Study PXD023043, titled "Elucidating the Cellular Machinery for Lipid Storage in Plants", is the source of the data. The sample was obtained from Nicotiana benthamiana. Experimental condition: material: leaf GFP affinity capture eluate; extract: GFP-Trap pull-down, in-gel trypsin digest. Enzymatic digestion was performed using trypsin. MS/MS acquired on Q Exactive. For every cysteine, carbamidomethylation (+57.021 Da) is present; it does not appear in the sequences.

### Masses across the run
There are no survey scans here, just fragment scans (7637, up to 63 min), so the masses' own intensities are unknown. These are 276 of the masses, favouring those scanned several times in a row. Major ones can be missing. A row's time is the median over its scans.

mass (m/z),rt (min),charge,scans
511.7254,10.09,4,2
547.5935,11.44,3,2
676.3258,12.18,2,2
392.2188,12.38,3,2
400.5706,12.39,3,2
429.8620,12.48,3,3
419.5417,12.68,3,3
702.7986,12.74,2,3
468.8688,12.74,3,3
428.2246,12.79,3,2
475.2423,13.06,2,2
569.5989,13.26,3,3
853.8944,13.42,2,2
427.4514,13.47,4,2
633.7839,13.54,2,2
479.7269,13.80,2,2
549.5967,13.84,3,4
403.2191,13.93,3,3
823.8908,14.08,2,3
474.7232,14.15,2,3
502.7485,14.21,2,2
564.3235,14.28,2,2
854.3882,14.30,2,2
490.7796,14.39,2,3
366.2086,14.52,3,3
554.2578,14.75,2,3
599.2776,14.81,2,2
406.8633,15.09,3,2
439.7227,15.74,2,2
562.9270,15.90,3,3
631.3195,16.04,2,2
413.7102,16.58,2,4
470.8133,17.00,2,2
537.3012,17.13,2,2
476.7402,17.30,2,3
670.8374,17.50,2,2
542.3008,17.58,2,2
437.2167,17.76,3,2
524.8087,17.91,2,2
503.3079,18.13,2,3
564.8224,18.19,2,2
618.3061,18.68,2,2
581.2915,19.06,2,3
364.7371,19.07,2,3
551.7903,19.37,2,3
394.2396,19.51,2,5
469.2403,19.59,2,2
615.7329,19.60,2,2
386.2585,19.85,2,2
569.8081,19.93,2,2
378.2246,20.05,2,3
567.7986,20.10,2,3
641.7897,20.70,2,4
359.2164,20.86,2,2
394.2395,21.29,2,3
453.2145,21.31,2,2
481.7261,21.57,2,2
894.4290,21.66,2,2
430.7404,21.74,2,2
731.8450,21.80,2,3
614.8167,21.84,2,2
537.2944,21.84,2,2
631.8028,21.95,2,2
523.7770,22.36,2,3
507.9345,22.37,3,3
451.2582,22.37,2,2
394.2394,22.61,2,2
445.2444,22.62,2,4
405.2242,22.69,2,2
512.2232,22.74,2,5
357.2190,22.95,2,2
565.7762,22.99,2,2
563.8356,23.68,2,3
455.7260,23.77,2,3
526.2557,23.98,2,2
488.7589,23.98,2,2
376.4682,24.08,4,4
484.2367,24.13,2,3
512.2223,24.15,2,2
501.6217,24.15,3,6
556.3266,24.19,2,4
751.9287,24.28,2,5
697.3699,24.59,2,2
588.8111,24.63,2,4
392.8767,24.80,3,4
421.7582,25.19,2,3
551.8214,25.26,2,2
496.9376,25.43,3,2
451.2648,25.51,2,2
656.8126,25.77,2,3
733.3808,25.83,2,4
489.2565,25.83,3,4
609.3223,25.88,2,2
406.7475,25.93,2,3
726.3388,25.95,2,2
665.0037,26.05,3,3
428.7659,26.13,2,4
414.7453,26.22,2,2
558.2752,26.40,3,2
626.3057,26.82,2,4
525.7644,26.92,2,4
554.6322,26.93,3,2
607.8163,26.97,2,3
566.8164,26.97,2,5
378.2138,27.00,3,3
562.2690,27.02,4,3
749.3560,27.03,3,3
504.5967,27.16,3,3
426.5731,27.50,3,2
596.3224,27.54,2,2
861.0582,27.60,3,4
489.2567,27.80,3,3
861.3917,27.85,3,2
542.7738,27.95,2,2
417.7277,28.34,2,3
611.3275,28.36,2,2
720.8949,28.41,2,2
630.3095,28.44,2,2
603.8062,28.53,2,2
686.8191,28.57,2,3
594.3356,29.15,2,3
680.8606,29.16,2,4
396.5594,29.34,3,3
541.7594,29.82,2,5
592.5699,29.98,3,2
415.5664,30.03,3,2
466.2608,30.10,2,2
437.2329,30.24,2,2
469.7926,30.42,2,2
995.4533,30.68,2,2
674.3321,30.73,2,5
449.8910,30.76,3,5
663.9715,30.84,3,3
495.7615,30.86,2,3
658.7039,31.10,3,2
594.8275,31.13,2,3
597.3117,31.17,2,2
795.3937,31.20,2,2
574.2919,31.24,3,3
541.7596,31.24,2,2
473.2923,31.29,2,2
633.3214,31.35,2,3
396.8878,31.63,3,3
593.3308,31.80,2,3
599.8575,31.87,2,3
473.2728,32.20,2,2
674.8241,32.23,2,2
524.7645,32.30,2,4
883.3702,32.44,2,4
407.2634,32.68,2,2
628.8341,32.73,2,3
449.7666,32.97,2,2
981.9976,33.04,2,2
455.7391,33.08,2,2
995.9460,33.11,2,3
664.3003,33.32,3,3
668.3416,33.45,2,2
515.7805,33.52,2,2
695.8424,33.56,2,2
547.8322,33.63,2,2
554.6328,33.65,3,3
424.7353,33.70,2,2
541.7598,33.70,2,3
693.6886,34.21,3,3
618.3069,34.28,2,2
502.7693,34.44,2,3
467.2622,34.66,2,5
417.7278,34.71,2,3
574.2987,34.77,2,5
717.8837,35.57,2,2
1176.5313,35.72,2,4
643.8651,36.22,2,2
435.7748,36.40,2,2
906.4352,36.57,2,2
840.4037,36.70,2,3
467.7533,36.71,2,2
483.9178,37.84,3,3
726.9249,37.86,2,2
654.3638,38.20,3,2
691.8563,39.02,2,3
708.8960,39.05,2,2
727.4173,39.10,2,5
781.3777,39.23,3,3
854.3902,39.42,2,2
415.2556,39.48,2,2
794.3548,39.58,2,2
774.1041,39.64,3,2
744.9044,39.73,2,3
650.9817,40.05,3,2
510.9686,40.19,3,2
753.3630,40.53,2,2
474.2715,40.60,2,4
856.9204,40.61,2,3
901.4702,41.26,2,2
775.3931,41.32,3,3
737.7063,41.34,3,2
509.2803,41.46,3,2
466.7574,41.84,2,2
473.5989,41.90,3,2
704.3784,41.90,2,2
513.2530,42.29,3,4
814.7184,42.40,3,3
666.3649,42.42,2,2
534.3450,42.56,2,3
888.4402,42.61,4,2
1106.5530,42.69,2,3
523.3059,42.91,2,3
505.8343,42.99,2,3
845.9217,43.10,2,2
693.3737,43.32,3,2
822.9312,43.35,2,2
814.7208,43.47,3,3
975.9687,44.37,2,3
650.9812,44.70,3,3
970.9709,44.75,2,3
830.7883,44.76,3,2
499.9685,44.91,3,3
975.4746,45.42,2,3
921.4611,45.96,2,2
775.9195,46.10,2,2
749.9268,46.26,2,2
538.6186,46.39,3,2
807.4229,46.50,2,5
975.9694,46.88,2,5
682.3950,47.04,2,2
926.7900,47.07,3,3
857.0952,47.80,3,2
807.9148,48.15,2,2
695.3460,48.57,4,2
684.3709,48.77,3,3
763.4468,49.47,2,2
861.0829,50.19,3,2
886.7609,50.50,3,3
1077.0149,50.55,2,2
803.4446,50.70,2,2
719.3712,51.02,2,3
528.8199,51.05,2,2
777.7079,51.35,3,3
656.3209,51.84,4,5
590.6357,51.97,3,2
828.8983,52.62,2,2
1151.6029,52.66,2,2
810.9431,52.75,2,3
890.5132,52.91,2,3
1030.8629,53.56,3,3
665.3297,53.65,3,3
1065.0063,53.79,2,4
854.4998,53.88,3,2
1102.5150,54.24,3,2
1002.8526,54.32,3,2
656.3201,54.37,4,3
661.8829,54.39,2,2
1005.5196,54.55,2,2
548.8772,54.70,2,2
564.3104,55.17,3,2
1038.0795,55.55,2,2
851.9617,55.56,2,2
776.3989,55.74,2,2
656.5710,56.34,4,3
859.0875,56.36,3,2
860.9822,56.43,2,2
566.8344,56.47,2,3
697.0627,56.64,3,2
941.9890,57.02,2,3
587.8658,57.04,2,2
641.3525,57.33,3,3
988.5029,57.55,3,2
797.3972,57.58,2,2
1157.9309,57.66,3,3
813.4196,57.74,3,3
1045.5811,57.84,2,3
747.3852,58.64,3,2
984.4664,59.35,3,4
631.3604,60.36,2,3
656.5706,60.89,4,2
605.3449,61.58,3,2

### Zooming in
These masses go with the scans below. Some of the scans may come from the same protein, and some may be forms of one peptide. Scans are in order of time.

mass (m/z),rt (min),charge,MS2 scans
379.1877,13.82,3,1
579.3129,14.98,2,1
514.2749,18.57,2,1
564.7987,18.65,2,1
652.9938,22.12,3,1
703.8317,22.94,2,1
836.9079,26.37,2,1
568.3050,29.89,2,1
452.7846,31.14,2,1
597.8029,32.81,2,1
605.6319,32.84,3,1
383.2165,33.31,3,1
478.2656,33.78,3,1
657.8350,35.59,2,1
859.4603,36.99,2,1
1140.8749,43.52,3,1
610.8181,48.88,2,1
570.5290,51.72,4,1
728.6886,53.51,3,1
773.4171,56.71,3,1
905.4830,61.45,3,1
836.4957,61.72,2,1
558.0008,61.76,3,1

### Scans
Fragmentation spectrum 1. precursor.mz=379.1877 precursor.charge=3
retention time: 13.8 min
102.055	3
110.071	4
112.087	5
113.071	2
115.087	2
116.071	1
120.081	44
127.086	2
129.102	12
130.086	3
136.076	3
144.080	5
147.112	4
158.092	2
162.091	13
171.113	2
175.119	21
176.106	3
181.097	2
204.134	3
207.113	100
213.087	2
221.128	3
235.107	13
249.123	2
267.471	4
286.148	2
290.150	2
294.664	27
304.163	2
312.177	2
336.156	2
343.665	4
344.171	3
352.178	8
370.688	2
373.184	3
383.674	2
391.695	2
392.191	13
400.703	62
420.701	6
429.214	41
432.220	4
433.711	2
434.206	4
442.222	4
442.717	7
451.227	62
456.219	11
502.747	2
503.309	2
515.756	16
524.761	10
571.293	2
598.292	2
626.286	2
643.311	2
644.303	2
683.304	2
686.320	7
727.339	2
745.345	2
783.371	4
Peptide candidates: {"SFTPDRQER": "confident"}
Annotation: 102.055 [Imm-E] | 112.087 [Imm-R-NH3] | 120.081 [Imm-F] | 158.092 [y_1-NH3] | 175.119 [y_1] | 207.113 [a_2] | 213.087 [PD internal] | 221.128 [FT-CO internal] | 235.107 [b_2] | 249.123 [FT internal] | 267.471 [y_6 3+] | 286.148 [y_2-H2O] | 294.664 [y_4 2+] | 304.163 [y_2] | 336.156 [b_3] | 343.665 [b_6-H2O 2+] | 352.178 [y_5 2+] | 373.184 [prec-H2O 3+] | 391.695 [y_6-H2O 2+] | 392.191 [y_6-NH3 2+] | 400.703 [y_6 2+] | 432.220 [y_3] | 442.222 [y_7-H2O 2+] | 442.717 [y_7-NH3 2+] | 451.227 [y_7 2+] | 515.756 [y_8-H2O 2+] | 524.761 [y_8 2+] | 571.293 [y_4-NH3] | 626.286 [PDRQE internal] | 686.320 [b_6-H2O] | 783.371 [y_6-NH3]

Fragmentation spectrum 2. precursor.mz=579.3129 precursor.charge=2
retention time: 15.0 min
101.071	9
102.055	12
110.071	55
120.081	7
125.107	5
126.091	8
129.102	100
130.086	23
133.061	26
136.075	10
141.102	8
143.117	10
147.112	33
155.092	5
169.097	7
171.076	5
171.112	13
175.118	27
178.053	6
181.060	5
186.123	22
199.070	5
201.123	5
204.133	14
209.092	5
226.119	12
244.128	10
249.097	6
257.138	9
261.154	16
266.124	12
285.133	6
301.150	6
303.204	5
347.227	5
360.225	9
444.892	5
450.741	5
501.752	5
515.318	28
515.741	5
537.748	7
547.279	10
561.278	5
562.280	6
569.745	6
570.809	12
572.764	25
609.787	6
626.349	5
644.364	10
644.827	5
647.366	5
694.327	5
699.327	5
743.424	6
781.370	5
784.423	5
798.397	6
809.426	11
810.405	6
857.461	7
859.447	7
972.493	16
Peptide candidates: {"GKDNVEPASLK": "confident"}
Annotation: 102.055 [Imm-E] | 129.102 [y_1-H2O] | 130.086 [y_1-NH3] | 147.112 [y_1] | 169.097 [b_2-NH3] | 186.123 [b_2] | 301.150 [b_3] | 347.227 [y_3] | 515.318 [y_5] | 570.809 [prec-NH3 2+] | 626.349 [y_6-H2O] | 644.364 [y_6] | 743.424 [y_7] | 857.461 [y_8] | 972.493 [y_9]

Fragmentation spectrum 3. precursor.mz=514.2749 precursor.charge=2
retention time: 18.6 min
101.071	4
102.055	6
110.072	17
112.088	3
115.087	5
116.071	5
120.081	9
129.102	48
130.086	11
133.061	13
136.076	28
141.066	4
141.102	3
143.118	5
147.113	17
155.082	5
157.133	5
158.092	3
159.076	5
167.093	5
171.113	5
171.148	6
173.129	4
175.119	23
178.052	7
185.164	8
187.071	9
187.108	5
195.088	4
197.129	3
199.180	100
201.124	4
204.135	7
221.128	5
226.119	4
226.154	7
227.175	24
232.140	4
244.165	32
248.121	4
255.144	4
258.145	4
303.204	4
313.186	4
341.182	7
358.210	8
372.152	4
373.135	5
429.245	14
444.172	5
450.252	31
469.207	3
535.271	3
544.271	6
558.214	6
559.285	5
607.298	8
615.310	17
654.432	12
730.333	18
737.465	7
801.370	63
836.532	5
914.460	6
Peptide candidates: {"LIADADANPK": "confident"}
Annotation: 129.102 [y_1-H2O] | 130.086 [y_1-NH3] | 147.113 [y_1] | 159.076 [AD-CO internal] | 187.071 [AD internal] | 199.180 [a_2] | 226.154 [y_2-H2O] | 227.175 [b_2] | 244.165 [y_2] | 341.182 [y_3-NH3] | 358.210 [y_3] | 372.152 [ADAN internal] | 373.135 [ADAD internal] | 429.245 [y_4] | 544.271 [y_5] | 615.310 [y_6] | 730.333 [y_7] | 801.370 [y_8] | 914.460 [y_9]

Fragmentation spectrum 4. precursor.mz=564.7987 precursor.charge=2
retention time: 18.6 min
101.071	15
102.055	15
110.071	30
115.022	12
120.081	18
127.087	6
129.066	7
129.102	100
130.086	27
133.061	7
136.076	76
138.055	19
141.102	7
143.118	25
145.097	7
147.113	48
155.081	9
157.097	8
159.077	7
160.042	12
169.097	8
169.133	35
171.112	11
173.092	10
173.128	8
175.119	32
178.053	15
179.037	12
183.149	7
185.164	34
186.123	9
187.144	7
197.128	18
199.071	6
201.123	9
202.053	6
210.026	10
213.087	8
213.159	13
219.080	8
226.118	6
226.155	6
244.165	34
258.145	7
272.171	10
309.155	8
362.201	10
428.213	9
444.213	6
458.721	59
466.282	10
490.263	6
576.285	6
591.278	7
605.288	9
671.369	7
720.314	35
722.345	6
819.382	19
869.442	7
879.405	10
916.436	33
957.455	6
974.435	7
Peptide candidates: {"VLPVDDQSQK": "confident"}
Annotation: 101.071 [Imm-Q] | 129.102 [y_1-H2O] | 130.086 [y_1-NH3] | 147.113 [y_1] | 185.164 [a_2] | 213.159 [b_2] | 258.145 [y_2-NH3] | 362.201 [y_3] | 458.721 [y_8 2+] | 490.263 [y_4] | 605.288 [y_5] | 720.314 [y_6] | 819.382 [y_7] | 916.436 [y_8]

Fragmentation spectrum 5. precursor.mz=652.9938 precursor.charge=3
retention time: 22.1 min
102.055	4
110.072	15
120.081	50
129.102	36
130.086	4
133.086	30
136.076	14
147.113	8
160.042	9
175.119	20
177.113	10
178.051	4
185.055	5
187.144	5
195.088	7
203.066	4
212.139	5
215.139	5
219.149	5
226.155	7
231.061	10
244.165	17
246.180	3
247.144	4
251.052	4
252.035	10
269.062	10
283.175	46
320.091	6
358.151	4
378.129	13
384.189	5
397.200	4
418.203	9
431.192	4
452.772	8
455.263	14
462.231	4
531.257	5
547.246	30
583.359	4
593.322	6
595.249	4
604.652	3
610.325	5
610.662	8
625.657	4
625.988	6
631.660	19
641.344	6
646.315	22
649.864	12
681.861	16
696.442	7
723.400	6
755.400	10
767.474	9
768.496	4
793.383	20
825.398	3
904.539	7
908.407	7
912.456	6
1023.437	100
Peptide candidates: {"DGM(ox)KFPDM(ox)VHALKPNPK": "confident"}
Annotation: 110.072 [Imm-H] | 120.081 [Imm-F] | 129.102 [y_1-H2O] | 130.086 [y_1-NH3] | 147.113 [y_1] | 226.155 [y_2-H2O] | 244.165 [y_2] | 320.091 [b_3] | 384.189 [b_4-CH4SO] | 452.772 [y_8 2+] | 455.263 [y_4] | 531.257 [b_5-CH4SO] | 583.359 [y_5] | 595.249 [b_5] | 631.660 [prec-CH4SO 3+] | 649.864 [y_12-CH4SO 2+] | 681.861 [y_12 2+] | 696.442 [y_6] | 723.400 [y_13-CH4SO 2+] | 755.400 [y_13 2+] | 767.474 [y_7] | 904.539 [y_8] | 912.456 [y_16-H2O 2+]

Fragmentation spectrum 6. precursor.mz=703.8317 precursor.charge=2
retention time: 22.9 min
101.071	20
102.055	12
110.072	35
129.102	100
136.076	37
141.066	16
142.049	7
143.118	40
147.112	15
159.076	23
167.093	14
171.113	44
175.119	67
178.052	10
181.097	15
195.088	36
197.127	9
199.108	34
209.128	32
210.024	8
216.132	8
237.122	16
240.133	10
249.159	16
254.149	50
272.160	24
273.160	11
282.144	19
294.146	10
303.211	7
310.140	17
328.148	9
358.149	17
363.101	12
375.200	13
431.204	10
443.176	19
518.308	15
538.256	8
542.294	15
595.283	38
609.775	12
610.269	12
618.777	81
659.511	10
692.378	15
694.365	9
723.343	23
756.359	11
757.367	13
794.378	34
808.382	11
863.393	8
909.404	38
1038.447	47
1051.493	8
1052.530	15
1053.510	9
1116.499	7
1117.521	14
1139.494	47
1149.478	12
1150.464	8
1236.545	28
Peptide candidates: {"AVPTEDAQGYAER": "confident"}
Annotation: 101.071 [Imm-Q] | 102.055 [Imm-E] | 136.076 [Imm-Y] | 143.118 [a_2] | 171.113 [b_2] | 175.119 [y_1] | 181.097 [PT-H2O internal] | 197.127 [VP internal] | 199.108 [PT internal] | 310.140 [PTE-H2O internal] | 328.148 [PTE internal] | 375.200 [y_3] | 443.176 [PTED internal] | 538.256 [y_4] | 595.283 [y_5] | 609.775 [y_11-H2O 2+] | 610.269 [y_11-NH3 2+] | 618.777 [y_11 2+] | 723.343 [y_6] | 794.378 [y_7] | 909.404 [y_8] | 1038.447 [y_9] | 1139.494 [y_10] | 1236.545 [y_11]

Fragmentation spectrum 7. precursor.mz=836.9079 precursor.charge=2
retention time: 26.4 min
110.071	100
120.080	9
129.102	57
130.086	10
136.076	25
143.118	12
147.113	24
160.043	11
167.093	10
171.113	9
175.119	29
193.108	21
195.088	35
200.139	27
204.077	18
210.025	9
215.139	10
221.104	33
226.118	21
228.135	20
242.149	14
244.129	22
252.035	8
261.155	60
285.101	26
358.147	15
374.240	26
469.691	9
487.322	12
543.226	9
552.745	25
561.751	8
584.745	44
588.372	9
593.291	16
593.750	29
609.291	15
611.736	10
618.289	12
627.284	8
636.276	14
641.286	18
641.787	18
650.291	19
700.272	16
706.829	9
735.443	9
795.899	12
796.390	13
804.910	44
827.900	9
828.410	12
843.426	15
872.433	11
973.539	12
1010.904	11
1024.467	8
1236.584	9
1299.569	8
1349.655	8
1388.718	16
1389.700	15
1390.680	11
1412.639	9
Peptide candidates: {"HM(ox)DGSGVHTFTLINK": "confident"}
Annotation: 110.071 [Imm-H] | 120.080 [Imm-F] | 129.102 [y_1-H2O] | 130.086 [y_1-NH3] | 147.113 [y_1] | 200.139 [IN-CO internal] | 215.139 [TL internal] | 221.104 [b_2-CH4SO] | 228.135 [IN internal] | 244.129 [y_2-NH3] | 261.155 [y_2] | 285.101 [b_2] | 374.240 [y_3] | 469.691 [b_9 2+] | 487.322 [y_4] | 543.226 [b_10 2+] | 584.745 [b_11-H2O 2+] | 588.372 [y_5] | 593.750 [b_11 2+] | 636.276 [b_7-CH4SO] | 641.286 [b_12-H2O 2+] | 641.787 [b_12-H2O 2+ M+1] | 650.291 [b_12 2+] | 700.272 [b_7] | 706.829 [b_13 2+] | 735.443 [y_6] | 804.910 [prec-CH4SO 2+] | 827.900 [prec-H2O 2+] | 973.539 [y_8] | 1299.569 [b_12] | 1388.718 [y_13] | 1412.639 [b_13]

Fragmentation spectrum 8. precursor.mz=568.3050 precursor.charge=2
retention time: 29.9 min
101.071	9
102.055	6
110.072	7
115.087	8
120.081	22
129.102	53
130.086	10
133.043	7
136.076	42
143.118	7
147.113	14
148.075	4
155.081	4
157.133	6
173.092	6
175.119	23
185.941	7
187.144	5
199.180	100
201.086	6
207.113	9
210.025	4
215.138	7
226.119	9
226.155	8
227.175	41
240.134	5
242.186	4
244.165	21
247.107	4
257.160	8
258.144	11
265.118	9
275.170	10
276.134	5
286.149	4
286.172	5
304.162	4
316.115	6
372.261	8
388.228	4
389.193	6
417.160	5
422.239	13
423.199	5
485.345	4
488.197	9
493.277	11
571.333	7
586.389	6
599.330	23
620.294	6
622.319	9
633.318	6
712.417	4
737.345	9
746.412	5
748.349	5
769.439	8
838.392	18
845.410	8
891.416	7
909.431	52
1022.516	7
Peptide candidates: {"LLATDEAFQK": "confident"}
Annotation: 101.071 [Imm-Q] | 102.055 [Imm-E] | 120.081 [Imm-F] | 129.102 [y_1-H2O] | 130.086 [y_1-NH3] | 147.113 [y_1] | 155.081 [AT-H2O internal] | 173.092 [AT internal] | 199.180 [a_2] | 201.086 [EA internal] | 227.175 [b_2] | 257.160 [y_2-H2O] | 258.144 [y_2-NH3] | 275.170 [y_2] | 276.134 [FQ internal] | 316.115 [DEA internal] | 417.160 [ATDE internal] | 422.239 [y_3] | 493.277 [y_4] | 622.319 [y_5] | 737.345 [y_6] | 838.392 [y_7] | 891.416 [y_8-H2O] | 909.431 [y_8] | 1022.516 [y_9]

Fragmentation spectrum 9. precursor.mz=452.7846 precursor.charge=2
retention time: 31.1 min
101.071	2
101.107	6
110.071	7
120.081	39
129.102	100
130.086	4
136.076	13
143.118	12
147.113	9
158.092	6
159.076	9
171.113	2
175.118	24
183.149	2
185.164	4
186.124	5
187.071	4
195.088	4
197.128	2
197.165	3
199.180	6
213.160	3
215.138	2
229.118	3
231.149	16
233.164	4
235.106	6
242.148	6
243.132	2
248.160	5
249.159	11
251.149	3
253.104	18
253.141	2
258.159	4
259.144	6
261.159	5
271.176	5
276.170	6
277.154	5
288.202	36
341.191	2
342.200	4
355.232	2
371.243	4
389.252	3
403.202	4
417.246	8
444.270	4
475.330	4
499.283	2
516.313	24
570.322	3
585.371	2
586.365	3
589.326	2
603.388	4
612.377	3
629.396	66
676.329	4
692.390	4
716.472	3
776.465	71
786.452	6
Peptide candidates: {"KFLVELR": "confident"}
Annotation: 101.107 [a_1] | 120.081 [Imm-F] | 158.092 [y_1-NH3] | 175.118 [y_1] | 185.164 [LV-CO internal] | 213.160 [LV internal] | 215.138 [EL-CO internal] | 229.118 [VE internal] | 233.164 [FL-CO internal] | 243.132 [EL internal] | 258.159 [b_2-H2O] | 259.144 [b_2-NH3] | 261.159 [FL internal] | 271.176 [y_2-NH3] | 276.170 [b_2] | 288.202 [y_2] | 342.200 [LVE internal] | 371.243 [b_3-H2O] | 389.252 [b_3] | 417.246 [y_3] | 444.270 [prec-NH3 2+] | 499.283 [y_4-NH3] | 516.313 [y_4] | 629.396 [y_5] | 776.465 [y_6]

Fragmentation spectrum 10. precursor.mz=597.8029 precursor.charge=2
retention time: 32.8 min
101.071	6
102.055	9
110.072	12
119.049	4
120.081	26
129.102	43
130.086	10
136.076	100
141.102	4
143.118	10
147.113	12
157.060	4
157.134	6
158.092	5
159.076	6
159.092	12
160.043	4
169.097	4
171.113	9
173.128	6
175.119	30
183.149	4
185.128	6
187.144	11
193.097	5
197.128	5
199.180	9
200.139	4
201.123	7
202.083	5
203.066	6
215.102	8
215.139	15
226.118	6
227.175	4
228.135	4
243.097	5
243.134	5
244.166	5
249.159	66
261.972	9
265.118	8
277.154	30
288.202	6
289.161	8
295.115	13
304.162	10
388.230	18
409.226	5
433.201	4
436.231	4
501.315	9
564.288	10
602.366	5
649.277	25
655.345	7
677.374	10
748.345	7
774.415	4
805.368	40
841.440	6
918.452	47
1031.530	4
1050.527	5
Peptide candidates: {"YLLGVSEEER": "confident"}
Annotation: 102.055 [Imm-E] | 136.076 [Imm-Y] | 143.118 [LG-CO internal] | 158.092 [y_1-NH3] | 171.113 [LG internal] | 175.119 [y_1] | 199.180 [LL-CO internal] | 227.175 [LL internal] | 249.159 [a_2] | 277.154 [b_2] | 304.162 [y_2] | 433.201 [y_3] | 649.277 [y_5] | 748.345 [y_6] | 805.368 [y_7] | 918.452 [y_8] | 1031.530 [y_9]

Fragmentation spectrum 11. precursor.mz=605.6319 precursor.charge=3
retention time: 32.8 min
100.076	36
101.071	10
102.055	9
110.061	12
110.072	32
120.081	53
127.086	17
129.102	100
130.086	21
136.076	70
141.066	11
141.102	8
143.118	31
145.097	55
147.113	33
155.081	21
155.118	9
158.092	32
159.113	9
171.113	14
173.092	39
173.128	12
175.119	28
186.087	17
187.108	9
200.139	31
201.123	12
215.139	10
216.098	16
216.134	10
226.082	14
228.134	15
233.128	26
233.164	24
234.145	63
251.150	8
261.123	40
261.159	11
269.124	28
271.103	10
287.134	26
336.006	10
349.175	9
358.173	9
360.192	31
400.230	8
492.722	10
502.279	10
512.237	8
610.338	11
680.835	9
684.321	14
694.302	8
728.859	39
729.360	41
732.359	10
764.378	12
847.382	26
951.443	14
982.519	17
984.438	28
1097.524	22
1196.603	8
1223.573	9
Peptide candidates: no peptide assigned

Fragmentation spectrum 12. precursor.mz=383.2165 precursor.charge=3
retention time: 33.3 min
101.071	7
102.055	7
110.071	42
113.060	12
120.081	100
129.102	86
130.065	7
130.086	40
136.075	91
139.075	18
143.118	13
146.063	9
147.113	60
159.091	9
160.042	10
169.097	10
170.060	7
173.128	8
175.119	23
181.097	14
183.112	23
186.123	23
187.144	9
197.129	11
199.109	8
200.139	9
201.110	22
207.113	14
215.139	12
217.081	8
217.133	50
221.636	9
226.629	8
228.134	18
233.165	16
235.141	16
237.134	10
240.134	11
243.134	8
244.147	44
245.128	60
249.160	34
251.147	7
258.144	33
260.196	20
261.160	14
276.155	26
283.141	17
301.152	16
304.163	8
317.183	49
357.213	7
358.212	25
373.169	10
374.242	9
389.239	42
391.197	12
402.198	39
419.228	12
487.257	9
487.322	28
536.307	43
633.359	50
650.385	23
Peptide candidates: unknown

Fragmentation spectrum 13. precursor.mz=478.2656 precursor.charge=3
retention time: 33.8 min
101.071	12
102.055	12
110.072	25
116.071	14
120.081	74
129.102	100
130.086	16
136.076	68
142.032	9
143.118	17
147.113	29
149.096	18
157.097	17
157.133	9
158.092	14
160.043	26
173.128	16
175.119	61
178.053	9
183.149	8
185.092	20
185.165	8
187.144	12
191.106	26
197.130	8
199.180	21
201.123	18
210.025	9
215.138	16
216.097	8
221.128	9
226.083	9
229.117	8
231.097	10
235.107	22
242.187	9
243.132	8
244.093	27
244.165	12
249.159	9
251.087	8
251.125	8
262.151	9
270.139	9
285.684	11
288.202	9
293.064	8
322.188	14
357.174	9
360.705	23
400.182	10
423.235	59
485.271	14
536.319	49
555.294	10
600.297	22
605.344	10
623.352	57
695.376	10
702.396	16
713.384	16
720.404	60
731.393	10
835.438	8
Peptide candidates: {"IKNEIDPSLTFR": "confident"}
Annotation: 102.055 [Imm-E] | 120.081 [Imm-F] | 158.092 [y_1-NH3] | 175.119 [y_1] | 242.187 [b_2] | 322.188 [y_2] | 360.705 [y_6 2+] | 423.235 [y_3] | 485.271 [b_4] | 536.319 [y_4] | 605.344 [y_5-H2O] | 623.352 [y_5] | 695.376 [b_6-H2O] | 702.396 [y_6-H2O] | 713.384 [b_6] | 720.404 [y_6] | 835.438 [y_7]

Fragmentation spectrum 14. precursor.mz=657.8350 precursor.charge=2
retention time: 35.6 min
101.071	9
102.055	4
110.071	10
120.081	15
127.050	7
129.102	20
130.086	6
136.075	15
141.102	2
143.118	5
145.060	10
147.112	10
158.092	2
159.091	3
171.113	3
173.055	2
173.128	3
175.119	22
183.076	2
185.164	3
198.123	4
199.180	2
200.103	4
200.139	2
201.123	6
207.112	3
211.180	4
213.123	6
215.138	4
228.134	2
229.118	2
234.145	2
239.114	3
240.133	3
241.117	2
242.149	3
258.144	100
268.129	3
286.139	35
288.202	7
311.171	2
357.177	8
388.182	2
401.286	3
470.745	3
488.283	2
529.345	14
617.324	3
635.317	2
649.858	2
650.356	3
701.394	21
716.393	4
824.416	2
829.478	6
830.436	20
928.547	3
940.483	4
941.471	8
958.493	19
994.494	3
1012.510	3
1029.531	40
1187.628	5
Peptide candidates: no confident match

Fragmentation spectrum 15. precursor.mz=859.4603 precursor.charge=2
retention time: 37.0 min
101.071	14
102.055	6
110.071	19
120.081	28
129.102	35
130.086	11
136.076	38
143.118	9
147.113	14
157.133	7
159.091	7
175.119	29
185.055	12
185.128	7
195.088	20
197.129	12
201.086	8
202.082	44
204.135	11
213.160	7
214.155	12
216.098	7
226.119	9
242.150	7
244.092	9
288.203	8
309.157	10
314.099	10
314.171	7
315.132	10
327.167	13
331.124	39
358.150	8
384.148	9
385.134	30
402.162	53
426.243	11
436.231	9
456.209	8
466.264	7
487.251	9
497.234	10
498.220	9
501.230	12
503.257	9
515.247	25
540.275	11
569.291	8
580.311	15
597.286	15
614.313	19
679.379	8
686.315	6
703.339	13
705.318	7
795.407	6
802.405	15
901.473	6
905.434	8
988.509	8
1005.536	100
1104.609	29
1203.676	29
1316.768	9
Peptide candidates: {"SNEAIVVPTQVNYVGK": "confident"}
Annotation: 101.071 [Imm-Q] | 102.055 [Imm-E] | 129.102 [y_1-H2O] | 130.086 [y_1-NH3] | 136.076 [Imm-Y] | 147.113 [y_1] | 157.133 [AI-CO internal] | 185.055 [b_2-NH3] | 185.128 [AI internal] | 197.129 [VP internal] | 201.086 [EA internal] | 202.082 [b_2] | 204.135 [y_2] | 213.160 [IV internal] | 216.098 [NE-CO internal] | 244.092 [NE internal] | 309.157 [PTQ-H2O internal] | 314.099 [b_3-NH3] | 314.171 [EAI internal] | 315.132 [NEA internal] | 327.167 [PTQ internal] | 331.124 [b_3] | 384.148 [b_4-H2O] | 385.134 [b_4-NH3] | 402.162 [b_4] | 466.264 [y_4] | 487.251 [a_5] | 497.234 [b_5-H2O] | 498.220 [b_5-NH3] | 515.247 [b_5] | 540.275 [PTQVN internal] | 580.311 [y_5] | 597.286 [b_6-NH3] | 614.313 [b_6] | 679.379 [y_6] | 703.339 [PTQVNY internal] | 988.509 [y_9-NH3] | 1005.536 [y_9] | 1104.609 [y_10] | 1203.676 [y_11] | 1316.768 [y_12]

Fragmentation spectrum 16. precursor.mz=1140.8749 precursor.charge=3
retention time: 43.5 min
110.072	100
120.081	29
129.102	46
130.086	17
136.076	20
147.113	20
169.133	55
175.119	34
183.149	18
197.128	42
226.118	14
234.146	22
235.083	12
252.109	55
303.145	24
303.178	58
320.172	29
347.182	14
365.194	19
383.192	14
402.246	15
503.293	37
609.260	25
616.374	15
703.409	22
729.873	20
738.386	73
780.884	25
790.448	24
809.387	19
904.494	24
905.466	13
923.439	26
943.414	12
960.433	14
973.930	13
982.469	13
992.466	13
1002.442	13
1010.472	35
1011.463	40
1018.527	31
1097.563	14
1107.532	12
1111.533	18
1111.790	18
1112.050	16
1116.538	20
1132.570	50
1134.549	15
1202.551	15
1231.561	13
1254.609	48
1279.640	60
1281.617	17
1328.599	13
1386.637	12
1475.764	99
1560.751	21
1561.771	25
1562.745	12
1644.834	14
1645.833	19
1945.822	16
Peptide candidates: {"YRPSSAFNSPFCTTNSGAPVFNNNSSLTVGAR": "confident"}
Annotation: 120.081 [Imm-F] | 136.076 [Imm-Y] | 169.133 [PV-CO internal] | 175.119 [y_1] | 197.128 [PV internal] | 226.118 [GAP internal] | 303.145 [b_2-NH3] | 303.178 [y_3] | 320.172 [b_2] | 402.246 [y_4] | 503.293 [y_5] | 616.374 [y_6] | 703.409 [y_7] | 729.873 [y_14-NH3 2+] | 738.386 [y_14 2+] | 790.448 [y_8] | 809.387 [b_7] | 904.494 [y_9] | 923.439 [b_8] | 982.469 [a_9] | 992.466 [b_9-H2O] | 1010.472 [b_9] | 1018.527 [y_10] | 1107.532 [b_10] | 1132.570 [y_11] | 1279.640 [y_12] | 1475.764 [y_14]

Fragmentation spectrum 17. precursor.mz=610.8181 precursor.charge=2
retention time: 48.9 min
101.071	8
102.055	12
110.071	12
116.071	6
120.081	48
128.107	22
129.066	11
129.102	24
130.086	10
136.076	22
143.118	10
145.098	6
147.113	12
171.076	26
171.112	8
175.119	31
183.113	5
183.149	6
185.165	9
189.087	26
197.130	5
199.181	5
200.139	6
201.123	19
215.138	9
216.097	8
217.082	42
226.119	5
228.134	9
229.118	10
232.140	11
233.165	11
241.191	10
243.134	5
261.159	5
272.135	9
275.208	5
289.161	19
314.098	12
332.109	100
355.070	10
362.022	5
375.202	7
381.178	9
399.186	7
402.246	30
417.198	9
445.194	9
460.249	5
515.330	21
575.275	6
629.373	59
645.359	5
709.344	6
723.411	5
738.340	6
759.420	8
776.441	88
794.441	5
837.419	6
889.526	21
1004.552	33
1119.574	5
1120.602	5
Peptide candidates: {"TDDLFNLINR": "confident"}
Annotation: 120.081 [Imm-F] | 175.119 [y_1] | 189.087 [a_2] | 200.139 [NL-CO internal] | 201.123 [DL-CO internal] | 217.082 [b_2] | 228.134 [NL internal] | 229.118 [DL internal] | 233.165 [LF-CO internal] | 261.159 [LF internal] | 272.135 [y_2-NH3] | 289.161 [y_2] | 314.098 [b_3-H2O] | 332.109 [b_3] | 375.202 [LFN internal] | 402.246 [y_3] | 417.198 [a_4] | 445.194 [b_4] | 515.330 [y_4] | 629.373 [y_5] | 759.420 [y_6-NH3] | 776.441 [y_6] | 889.526 [y_7] | 1004.552 [y_8] | 1119.574 [y_9]

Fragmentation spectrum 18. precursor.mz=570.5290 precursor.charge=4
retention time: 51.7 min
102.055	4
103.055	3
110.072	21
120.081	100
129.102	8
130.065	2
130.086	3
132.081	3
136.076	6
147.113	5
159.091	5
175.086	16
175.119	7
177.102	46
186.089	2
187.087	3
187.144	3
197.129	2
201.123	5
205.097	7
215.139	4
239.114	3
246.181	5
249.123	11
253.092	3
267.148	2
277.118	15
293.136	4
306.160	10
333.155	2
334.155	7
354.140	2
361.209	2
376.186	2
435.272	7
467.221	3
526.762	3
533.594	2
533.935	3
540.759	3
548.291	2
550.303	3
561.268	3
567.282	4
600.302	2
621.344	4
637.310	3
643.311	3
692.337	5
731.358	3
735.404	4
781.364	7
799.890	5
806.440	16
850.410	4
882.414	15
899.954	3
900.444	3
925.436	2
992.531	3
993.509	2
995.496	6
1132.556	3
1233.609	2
Peptide candidates: {"GFFEVTHDITHLTCADFLR": "confident"}
Annotation: 102.055 [Imm-E] | 110.072 [Imm-H] | 120.081 [Imm-F] | 175.119 [y_1] | 177.102 [a_2] | 187.087 [b_2-H2O] | 187.144 [IT-CO internal] | 197.129 [IT-H2O internal] | 201.123 [VT internal] | 205.097 [b_2] | 215.139 [IT internal] | 239.114 [TH internal] | 249.123 [FE-CO internal] | 253.092 [HD internal] | 277.118 [FE internal] | 334.155 [b_3-H2O] | 354.140 [THD internal] | 376.186 [FEV internal] | 435.272 [y_3] | 467.221 [EVTH internal] | 533.594 [y_13 3+] | 550.303 [y_4] | 567.282 [y_14 3+] | 600.302 [y_15 3+] | 621.344 [y_5] | 643.311 [y_16 3+] | 692.337 [y_17 3+] | 731.358 [y_12 2+] | 781.364 [y_6] | 799.890 [y_13 2+] | 850.410 [y_14 2+] | 882.414 [y_7] | 899.954 [y_15 2+] | 995.496 [y_8] | 1132.556 [y_9] | 1233.609 [y_10]

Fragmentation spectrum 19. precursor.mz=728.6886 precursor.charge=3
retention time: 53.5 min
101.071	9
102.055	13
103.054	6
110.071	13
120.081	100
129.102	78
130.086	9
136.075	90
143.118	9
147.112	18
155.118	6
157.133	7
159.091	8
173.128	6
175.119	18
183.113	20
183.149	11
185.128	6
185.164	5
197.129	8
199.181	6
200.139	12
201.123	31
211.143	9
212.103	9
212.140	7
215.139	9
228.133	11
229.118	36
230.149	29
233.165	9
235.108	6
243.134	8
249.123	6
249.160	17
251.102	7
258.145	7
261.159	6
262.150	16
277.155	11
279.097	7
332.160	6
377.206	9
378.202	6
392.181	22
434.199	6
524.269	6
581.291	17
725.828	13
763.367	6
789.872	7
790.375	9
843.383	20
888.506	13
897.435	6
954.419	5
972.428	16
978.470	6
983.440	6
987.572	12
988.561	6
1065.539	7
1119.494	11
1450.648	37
Peptide candidates: {"LDYLTKPSFFEDFGFTEK": "confident"}
Annotation: 102.055 [Imm-E] | 120.081 [Imm-F] | 129.102 [y_1-H2O] | 130.086 [y_1-NH3] | 136.075 [Imm-Y] | 147.112 [y_1] | 197.129 [LT-H2O internal] | 201.123 [a_2] | 212.140 [TK-H2O internal] | 215.139 [LT internal] | 229.118 [b_2] | 230.149 [TK internal] | 235.108 [SF internal] | 249.123 [FT internal] | 249.160 [YL-CO internal] | 251.102 [DY-CO internal] | 258.145 [y_2-H2O] | 277.155 [YL internal] | 279.097 [DY internal] | 332.160 [PSF internal] | 377.206 [y_3] | 378.202 [YLT internal] | 392.181 [b_3] | 524.269 [y_4] | 581.291 [y_5] | 725.828 [y_12 2+] | 789.872 [y_13 2+] | 790.375 [y_13 2+ M+1] | 843.383 [y_7] | 954.419 [y_8-H2O] | 972.428 [y_8] | 978.470 [y_16 2+] | 1119.494 [y_9] | 1450.648 [y_12]

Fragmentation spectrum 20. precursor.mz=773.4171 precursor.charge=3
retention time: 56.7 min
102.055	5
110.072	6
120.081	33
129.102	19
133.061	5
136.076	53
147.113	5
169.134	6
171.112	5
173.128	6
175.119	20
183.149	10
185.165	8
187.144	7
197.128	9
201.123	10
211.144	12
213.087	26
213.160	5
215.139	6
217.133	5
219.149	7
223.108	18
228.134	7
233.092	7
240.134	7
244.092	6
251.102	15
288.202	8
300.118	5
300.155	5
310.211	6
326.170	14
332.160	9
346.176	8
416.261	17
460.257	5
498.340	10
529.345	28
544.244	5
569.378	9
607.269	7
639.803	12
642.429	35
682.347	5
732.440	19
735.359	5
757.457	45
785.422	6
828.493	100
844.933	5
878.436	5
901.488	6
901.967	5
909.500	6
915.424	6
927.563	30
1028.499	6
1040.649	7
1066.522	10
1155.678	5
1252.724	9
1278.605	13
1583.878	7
Peptide candidates: {"YSLNEKPFSPDLVADLIQLR": "confident"}
Annotation: 102.055 [Imm-E] | 120.081 [Imm-F] | 136.076 [Imm-Y] | 171.112 [VA internal] | 173.128 [SL-CO internal] | 175.119 [y_1] | 185.165 [LV-CO internal] | 201.123 [SL internal] | 213.087 [PD internal] | 213.160 [LV internal] | 223.108 [a_2] | 228.134 [LN internal] | 233.092 [b_2-H2O] | 244.092 [NE internal] | 251.102 [b_2] | 288.202 [y_2] | 300.118 [SPD internal] | 300.155 [ADL internal] | 326.170 [PDL internal] | 332.160 [PFS internal] | 346.176 [b_3-H2O] | 416.261 [y_3] | 460.257 [KPFS internal] | 529.345 [y_4] | 544.244 [PFSPD internal] | 607.269 [b_5] | 639.803 [b_11 2+] | 642.429 [y_5] | 757.457 [y_6] | 828.493 [y_7] | 927.563 [y_8] | 1040.649 [y_9] | 1066.522 [b_9] | 1155.678 [y_10] | 1252.724 [y_11] | 1278.605 [b_11] | 1583.878 [y_14]

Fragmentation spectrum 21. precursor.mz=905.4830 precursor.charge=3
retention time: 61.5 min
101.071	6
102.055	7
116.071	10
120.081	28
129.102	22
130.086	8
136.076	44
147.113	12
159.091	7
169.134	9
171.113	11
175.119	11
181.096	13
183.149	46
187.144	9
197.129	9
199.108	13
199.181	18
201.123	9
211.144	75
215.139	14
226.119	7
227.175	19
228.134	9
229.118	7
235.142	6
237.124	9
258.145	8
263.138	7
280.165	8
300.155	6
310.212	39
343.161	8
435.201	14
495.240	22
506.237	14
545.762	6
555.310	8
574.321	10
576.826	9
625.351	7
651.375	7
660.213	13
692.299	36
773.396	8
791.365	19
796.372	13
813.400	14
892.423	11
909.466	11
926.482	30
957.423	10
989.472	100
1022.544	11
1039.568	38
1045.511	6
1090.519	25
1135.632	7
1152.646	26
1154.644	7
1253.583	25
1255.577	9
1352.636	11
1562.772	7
Peptide candidates: {"LLIDNVEELLPIVYTPTVGEACQK": "confident"}
Annotation: 101.071 [Imm-Q] | 102.055 [Imm-E] | 129.102 [y_1-H2O] | 130.086 [y_1-NH3] | 136.076 [Imm-Y] | 147.113 [y_1] | 171.113 [TP-CO internal] | 181.096 [TP-H2O internal] | 183.149 [LP-CO internal] | 199.108 [TP internal] | 199.181 [a_2] | 201.123 [TV internal] | 211.144 [LP internal] | 227.175 [b_2] | 229.118 [ID internal] | 235.142 [VY-CO internal] | 258.145 [y_2-NH3] | 263.138 [VY internal] | 300.155 [TPT internal] | 310.212 [PIV internal] | 343.161 [IDN internal] | 435.201 [y_3] | 495.240 [y_9 2+] | 506.237 [y_4] | 545.762 [y_10 2+] | 574.321 [PIVYT internal] | 651.375 [b_6-NH3] | 692.299 [y_6] | 791.365 [y_7] | 892.423 [y_8] | 909.466 [b_8-NH3] | 926.482 [b_8] | 989.472 [y_9] | 1022.544 [b_9-NH3] | 1039.568 [b_9] | 1090.519 [y_10] | 1135.632 [b_10-NH3] | 1152.646 [b_10] | 1253.583 [y_11] | 1352.636 [y_12] | 1562.772 [y_14]

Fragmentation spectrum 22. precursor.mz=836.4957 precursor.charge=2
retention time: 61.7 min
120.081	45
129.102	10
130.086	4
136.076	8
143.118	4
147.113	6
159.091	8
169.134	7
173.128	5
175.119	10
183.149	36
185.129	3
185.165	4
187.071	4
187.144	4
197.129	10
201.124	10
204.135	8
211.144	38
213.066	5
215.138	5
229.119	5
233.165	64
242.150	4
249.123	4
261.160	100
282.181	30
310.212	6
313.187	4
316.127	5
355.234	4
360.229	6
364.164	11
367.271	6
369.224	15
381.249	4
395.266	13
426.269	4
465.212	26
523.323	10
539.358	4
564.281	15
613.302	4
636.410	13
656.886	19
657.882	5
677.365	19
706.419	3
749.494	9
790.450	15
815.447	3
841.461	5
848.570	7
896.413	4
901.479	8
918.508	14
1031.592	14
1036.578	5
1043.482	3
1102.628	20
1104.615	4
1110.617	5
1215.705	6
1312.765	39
Peptide candidates: {"IFVPLALQLLVTCGK": "confident"}
Annotation: 120.081 [Imm-F] | 129.102 [y_1-H2O] | 130.086 [y_1-NH3] | 147.113 [y_1] | 169.134 [VP-CO internal] | 173.128 [VT-CO internal] | 183.149 [PL-CO internal] | 185.129 [LA internal] | 197.129 [VP internal] | 201.124 [VT internal] | 204.135 [y_2] | 211.144 [PL internal] | 233.165 [a_2] | 242.150 [LQ internal] | 261.160 [b_2] | 282.181 [PLA internal] | 310.212 [VPL internal] | 313.187 [ALQ internal] | 355.234 [LQL internal] | 360.229 [b_3] | 364.164 [y_3] | 381.249 [VPLA internal] | 395.266 [PLAL internal] | 426.269 [LALQ internal] | 465.212 [y_4] | 523.323 [PLALQ internal] | 564.281 [y_5] | 636.410 [PLALQL internal] | 656.886 [y_12 2+] | 677.365 [y_6] | 706.419 [y_13 2+] | 790.450 [y_7] | 901.479 [y_8-NH3] | 918.508 [y_8] | 1031.592 [y_9] | 1102.628 [y_10] | 1215.705 [y_11] | 1312.765 [y_12]

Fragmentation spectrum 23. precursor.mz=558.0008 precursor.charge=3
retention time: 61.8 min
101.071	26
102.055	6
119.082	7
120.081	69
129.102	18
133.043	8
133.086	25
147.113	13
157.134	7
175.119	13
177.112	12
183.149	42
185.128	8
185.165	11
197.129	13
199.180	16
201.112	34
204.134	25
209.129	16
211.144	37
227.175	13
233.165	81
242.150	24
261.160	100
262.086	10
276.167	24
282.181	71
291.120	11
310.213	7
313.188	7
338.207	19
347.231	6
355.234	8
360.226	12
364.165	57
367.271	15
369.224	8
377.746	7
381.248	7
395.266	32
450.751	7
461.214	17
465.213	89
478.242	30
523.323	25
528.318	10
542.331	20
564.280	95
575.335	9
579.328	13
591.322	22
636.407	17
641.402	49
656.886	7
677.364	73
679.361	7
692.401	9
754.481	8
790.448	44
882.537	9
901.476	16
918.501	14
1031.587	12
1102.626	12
The same neutral mass as scan 22, in a different charge state and at about the same time. Recurring here: that scan's y_4, y_5, y_6, y_7, y_8, y_9, y_10 and y_12 2+.
Peptide candidates: {"IFVPLALQLLVTCGK": "confident"}
Annotation: 101.071 [Imm-Q] | 120.081 [Imm-F] | 129.102 [y_1-H2O] | 133.043 [Imm-C(cam)] | 147.113 [y_1] | 157.134 [LA-CO internal] | 183.149 [PL-CO internal] | 185.128 [LA internal] | 197.129 [VP internal] | 199.180 [LL-CO internal] | 204.134 [y_2] | 211.144 [PL internal] | 227.175 [LL internal] | 233.165 [a_2] | 242.150 [LQ internal] | 261.160 [b_2] | 262.086 [TC internal] | 282.181 [PLA internal] | 310.213 [VPL internal] | 313.188 [ALQ internal] | 355.234 [LQL internal] | 360.226 [b_3] | 364.165 [y_3] | 381.248 [VPLA internal] | 395.266 [PLAL internal] | 450.751 [y_8-H2O 2+] | 465.213 [y_4] | 523.323 [PLALQ internal] | 564.280 [y_5] | 636.407 [PLALQL internal] | 641.402 [b_6] | 656.886 [y_12 2+] | 677.364 [y_6] | 754.481 [b_7] | 790.448 [y_7] | 882.537 [b_8] | 901.476 [y_8-NH3] | 918.501 [y_8] | 1031.587 [y_9] | 1102.626 [y_10]

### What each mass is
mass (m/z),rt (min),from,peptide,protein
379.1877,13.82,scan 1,SFTPDRQER,CAT1
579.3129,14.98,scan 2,GKDNVEPASLK,Uncharacterized protein LOC104234638 isoform X1 (A0A1U7XHW9)
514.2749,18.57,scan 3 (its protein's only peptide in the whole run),LIADADANPK,"ATP-dependent zinc metalloprotease FTSH, chloroplastic (A0A1U7XGD1) (rests on one peptide)"
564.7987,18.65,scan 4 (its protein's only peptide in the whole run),VLPVDDQSQK,Clustered mitochondria protein homolog isoform X1 (A0A1U7X404) (rests on one peptide)
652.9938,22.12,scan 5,DGM(ox)KFPDM(ox)VHALKPNPK,CAT1
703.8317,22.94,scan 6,AVPTEDAQGYAER,Ras-related protein RABA2a-like (A0A1U7VPB0)
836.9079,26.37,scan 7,HM(ox)DGSGVHTFTLINK,CAT1
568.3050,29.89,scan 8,LLATDEAFQK,Tryptophan synthase (A0A1U7Y261)
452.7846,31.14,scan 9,KFLVELR,atpA
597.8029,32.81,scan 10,YLLGVSEEER,"Presequence protease 1, chloroplastic/mitochondrial-like (A0A1U7V1K6)"
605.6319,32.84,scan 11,unlabelled,-
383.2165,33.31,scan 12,unlabelled,-
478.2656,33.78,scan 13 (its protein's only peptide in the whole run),IKNEIDPSLTFR,"Succinate dehydrogenase [ubiquinone] iron-sulfur subunit, mitochondrial (A0A1U7YF66) (rests on one peptide)"
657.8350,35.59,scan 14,unlabelled,-
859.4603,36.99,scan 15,SNEAIVVPTQVNYVGK,"Presequence protease 1, chloroplastic/mitochondrial-like (A0A1U7V1K6)"
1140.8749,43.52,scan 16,YRPSSAFNSPFCTTNSGAPVFNNNSSLTVGAR,CAT1
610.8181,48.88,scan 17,TDDLFNLINR,"Presequence protease 1, chloroplastic/mitochondrial-like (A0A1U7V1K6)"
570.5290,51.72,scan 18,GFFEVTHDITHLTCADFLR,CAT1
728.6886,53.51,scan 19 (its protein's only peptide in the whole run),LDYLTKPSFFEDFGFTEK,Uncharacterized protein LOC104242199 isoform X1 (A0A1U7Y8F1) (rests on one peptide)
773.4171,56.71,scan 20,YSLNEKPFSPDLVADLIQLR,Uncharacterized protein LOC104234638 isoform X1 (A0A1U7XHW9)
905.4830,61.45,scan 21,LLIDNVEELLPIVYTPTVGEACQK,Malic enzyme (A0A1U7WMN8)
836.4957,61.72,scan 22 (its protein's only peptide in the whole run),IFVPLALQLLVTCGK,Repetitive proline-rich cell wall protein 1 (A0A1U7Y3P3) (rests on one peptide)
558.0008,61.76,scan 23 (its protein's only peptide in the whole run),IFVPLALQLLVTCGK,Repetitive proline-rich cell wall protein 1 (A0A1U7Y3P3) (rests on one peptide)

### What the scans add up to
- Scans 1, 5, 7, 16 and 18: 5 peptides of Catalase (CAT1, C6FFS2, Nicotiana benthamiana). These scans cover residues 6-37, 73-91, 147-163, 201-215 and 437-445 of its 492 residues.
- Scans 2 and 20: 2 peptides of Uncharacterized protein LOC104234638 isoform X1 (LOC104234638, A0A1U7XHW9, Nicotiana sylvestris). These scans cover residues 163-173 and 193-212 of its 331 residues.
- Scans 10, 15 and 17: 3 peptides of Presequence protease 1, chloroplastic/mitochondrial-like (LOC104212641, A0A1U7V1K6, Nicotiana sylvestris). These scans cover residues 732-741, 878-893 and 1006-1015 of its 1072 residues.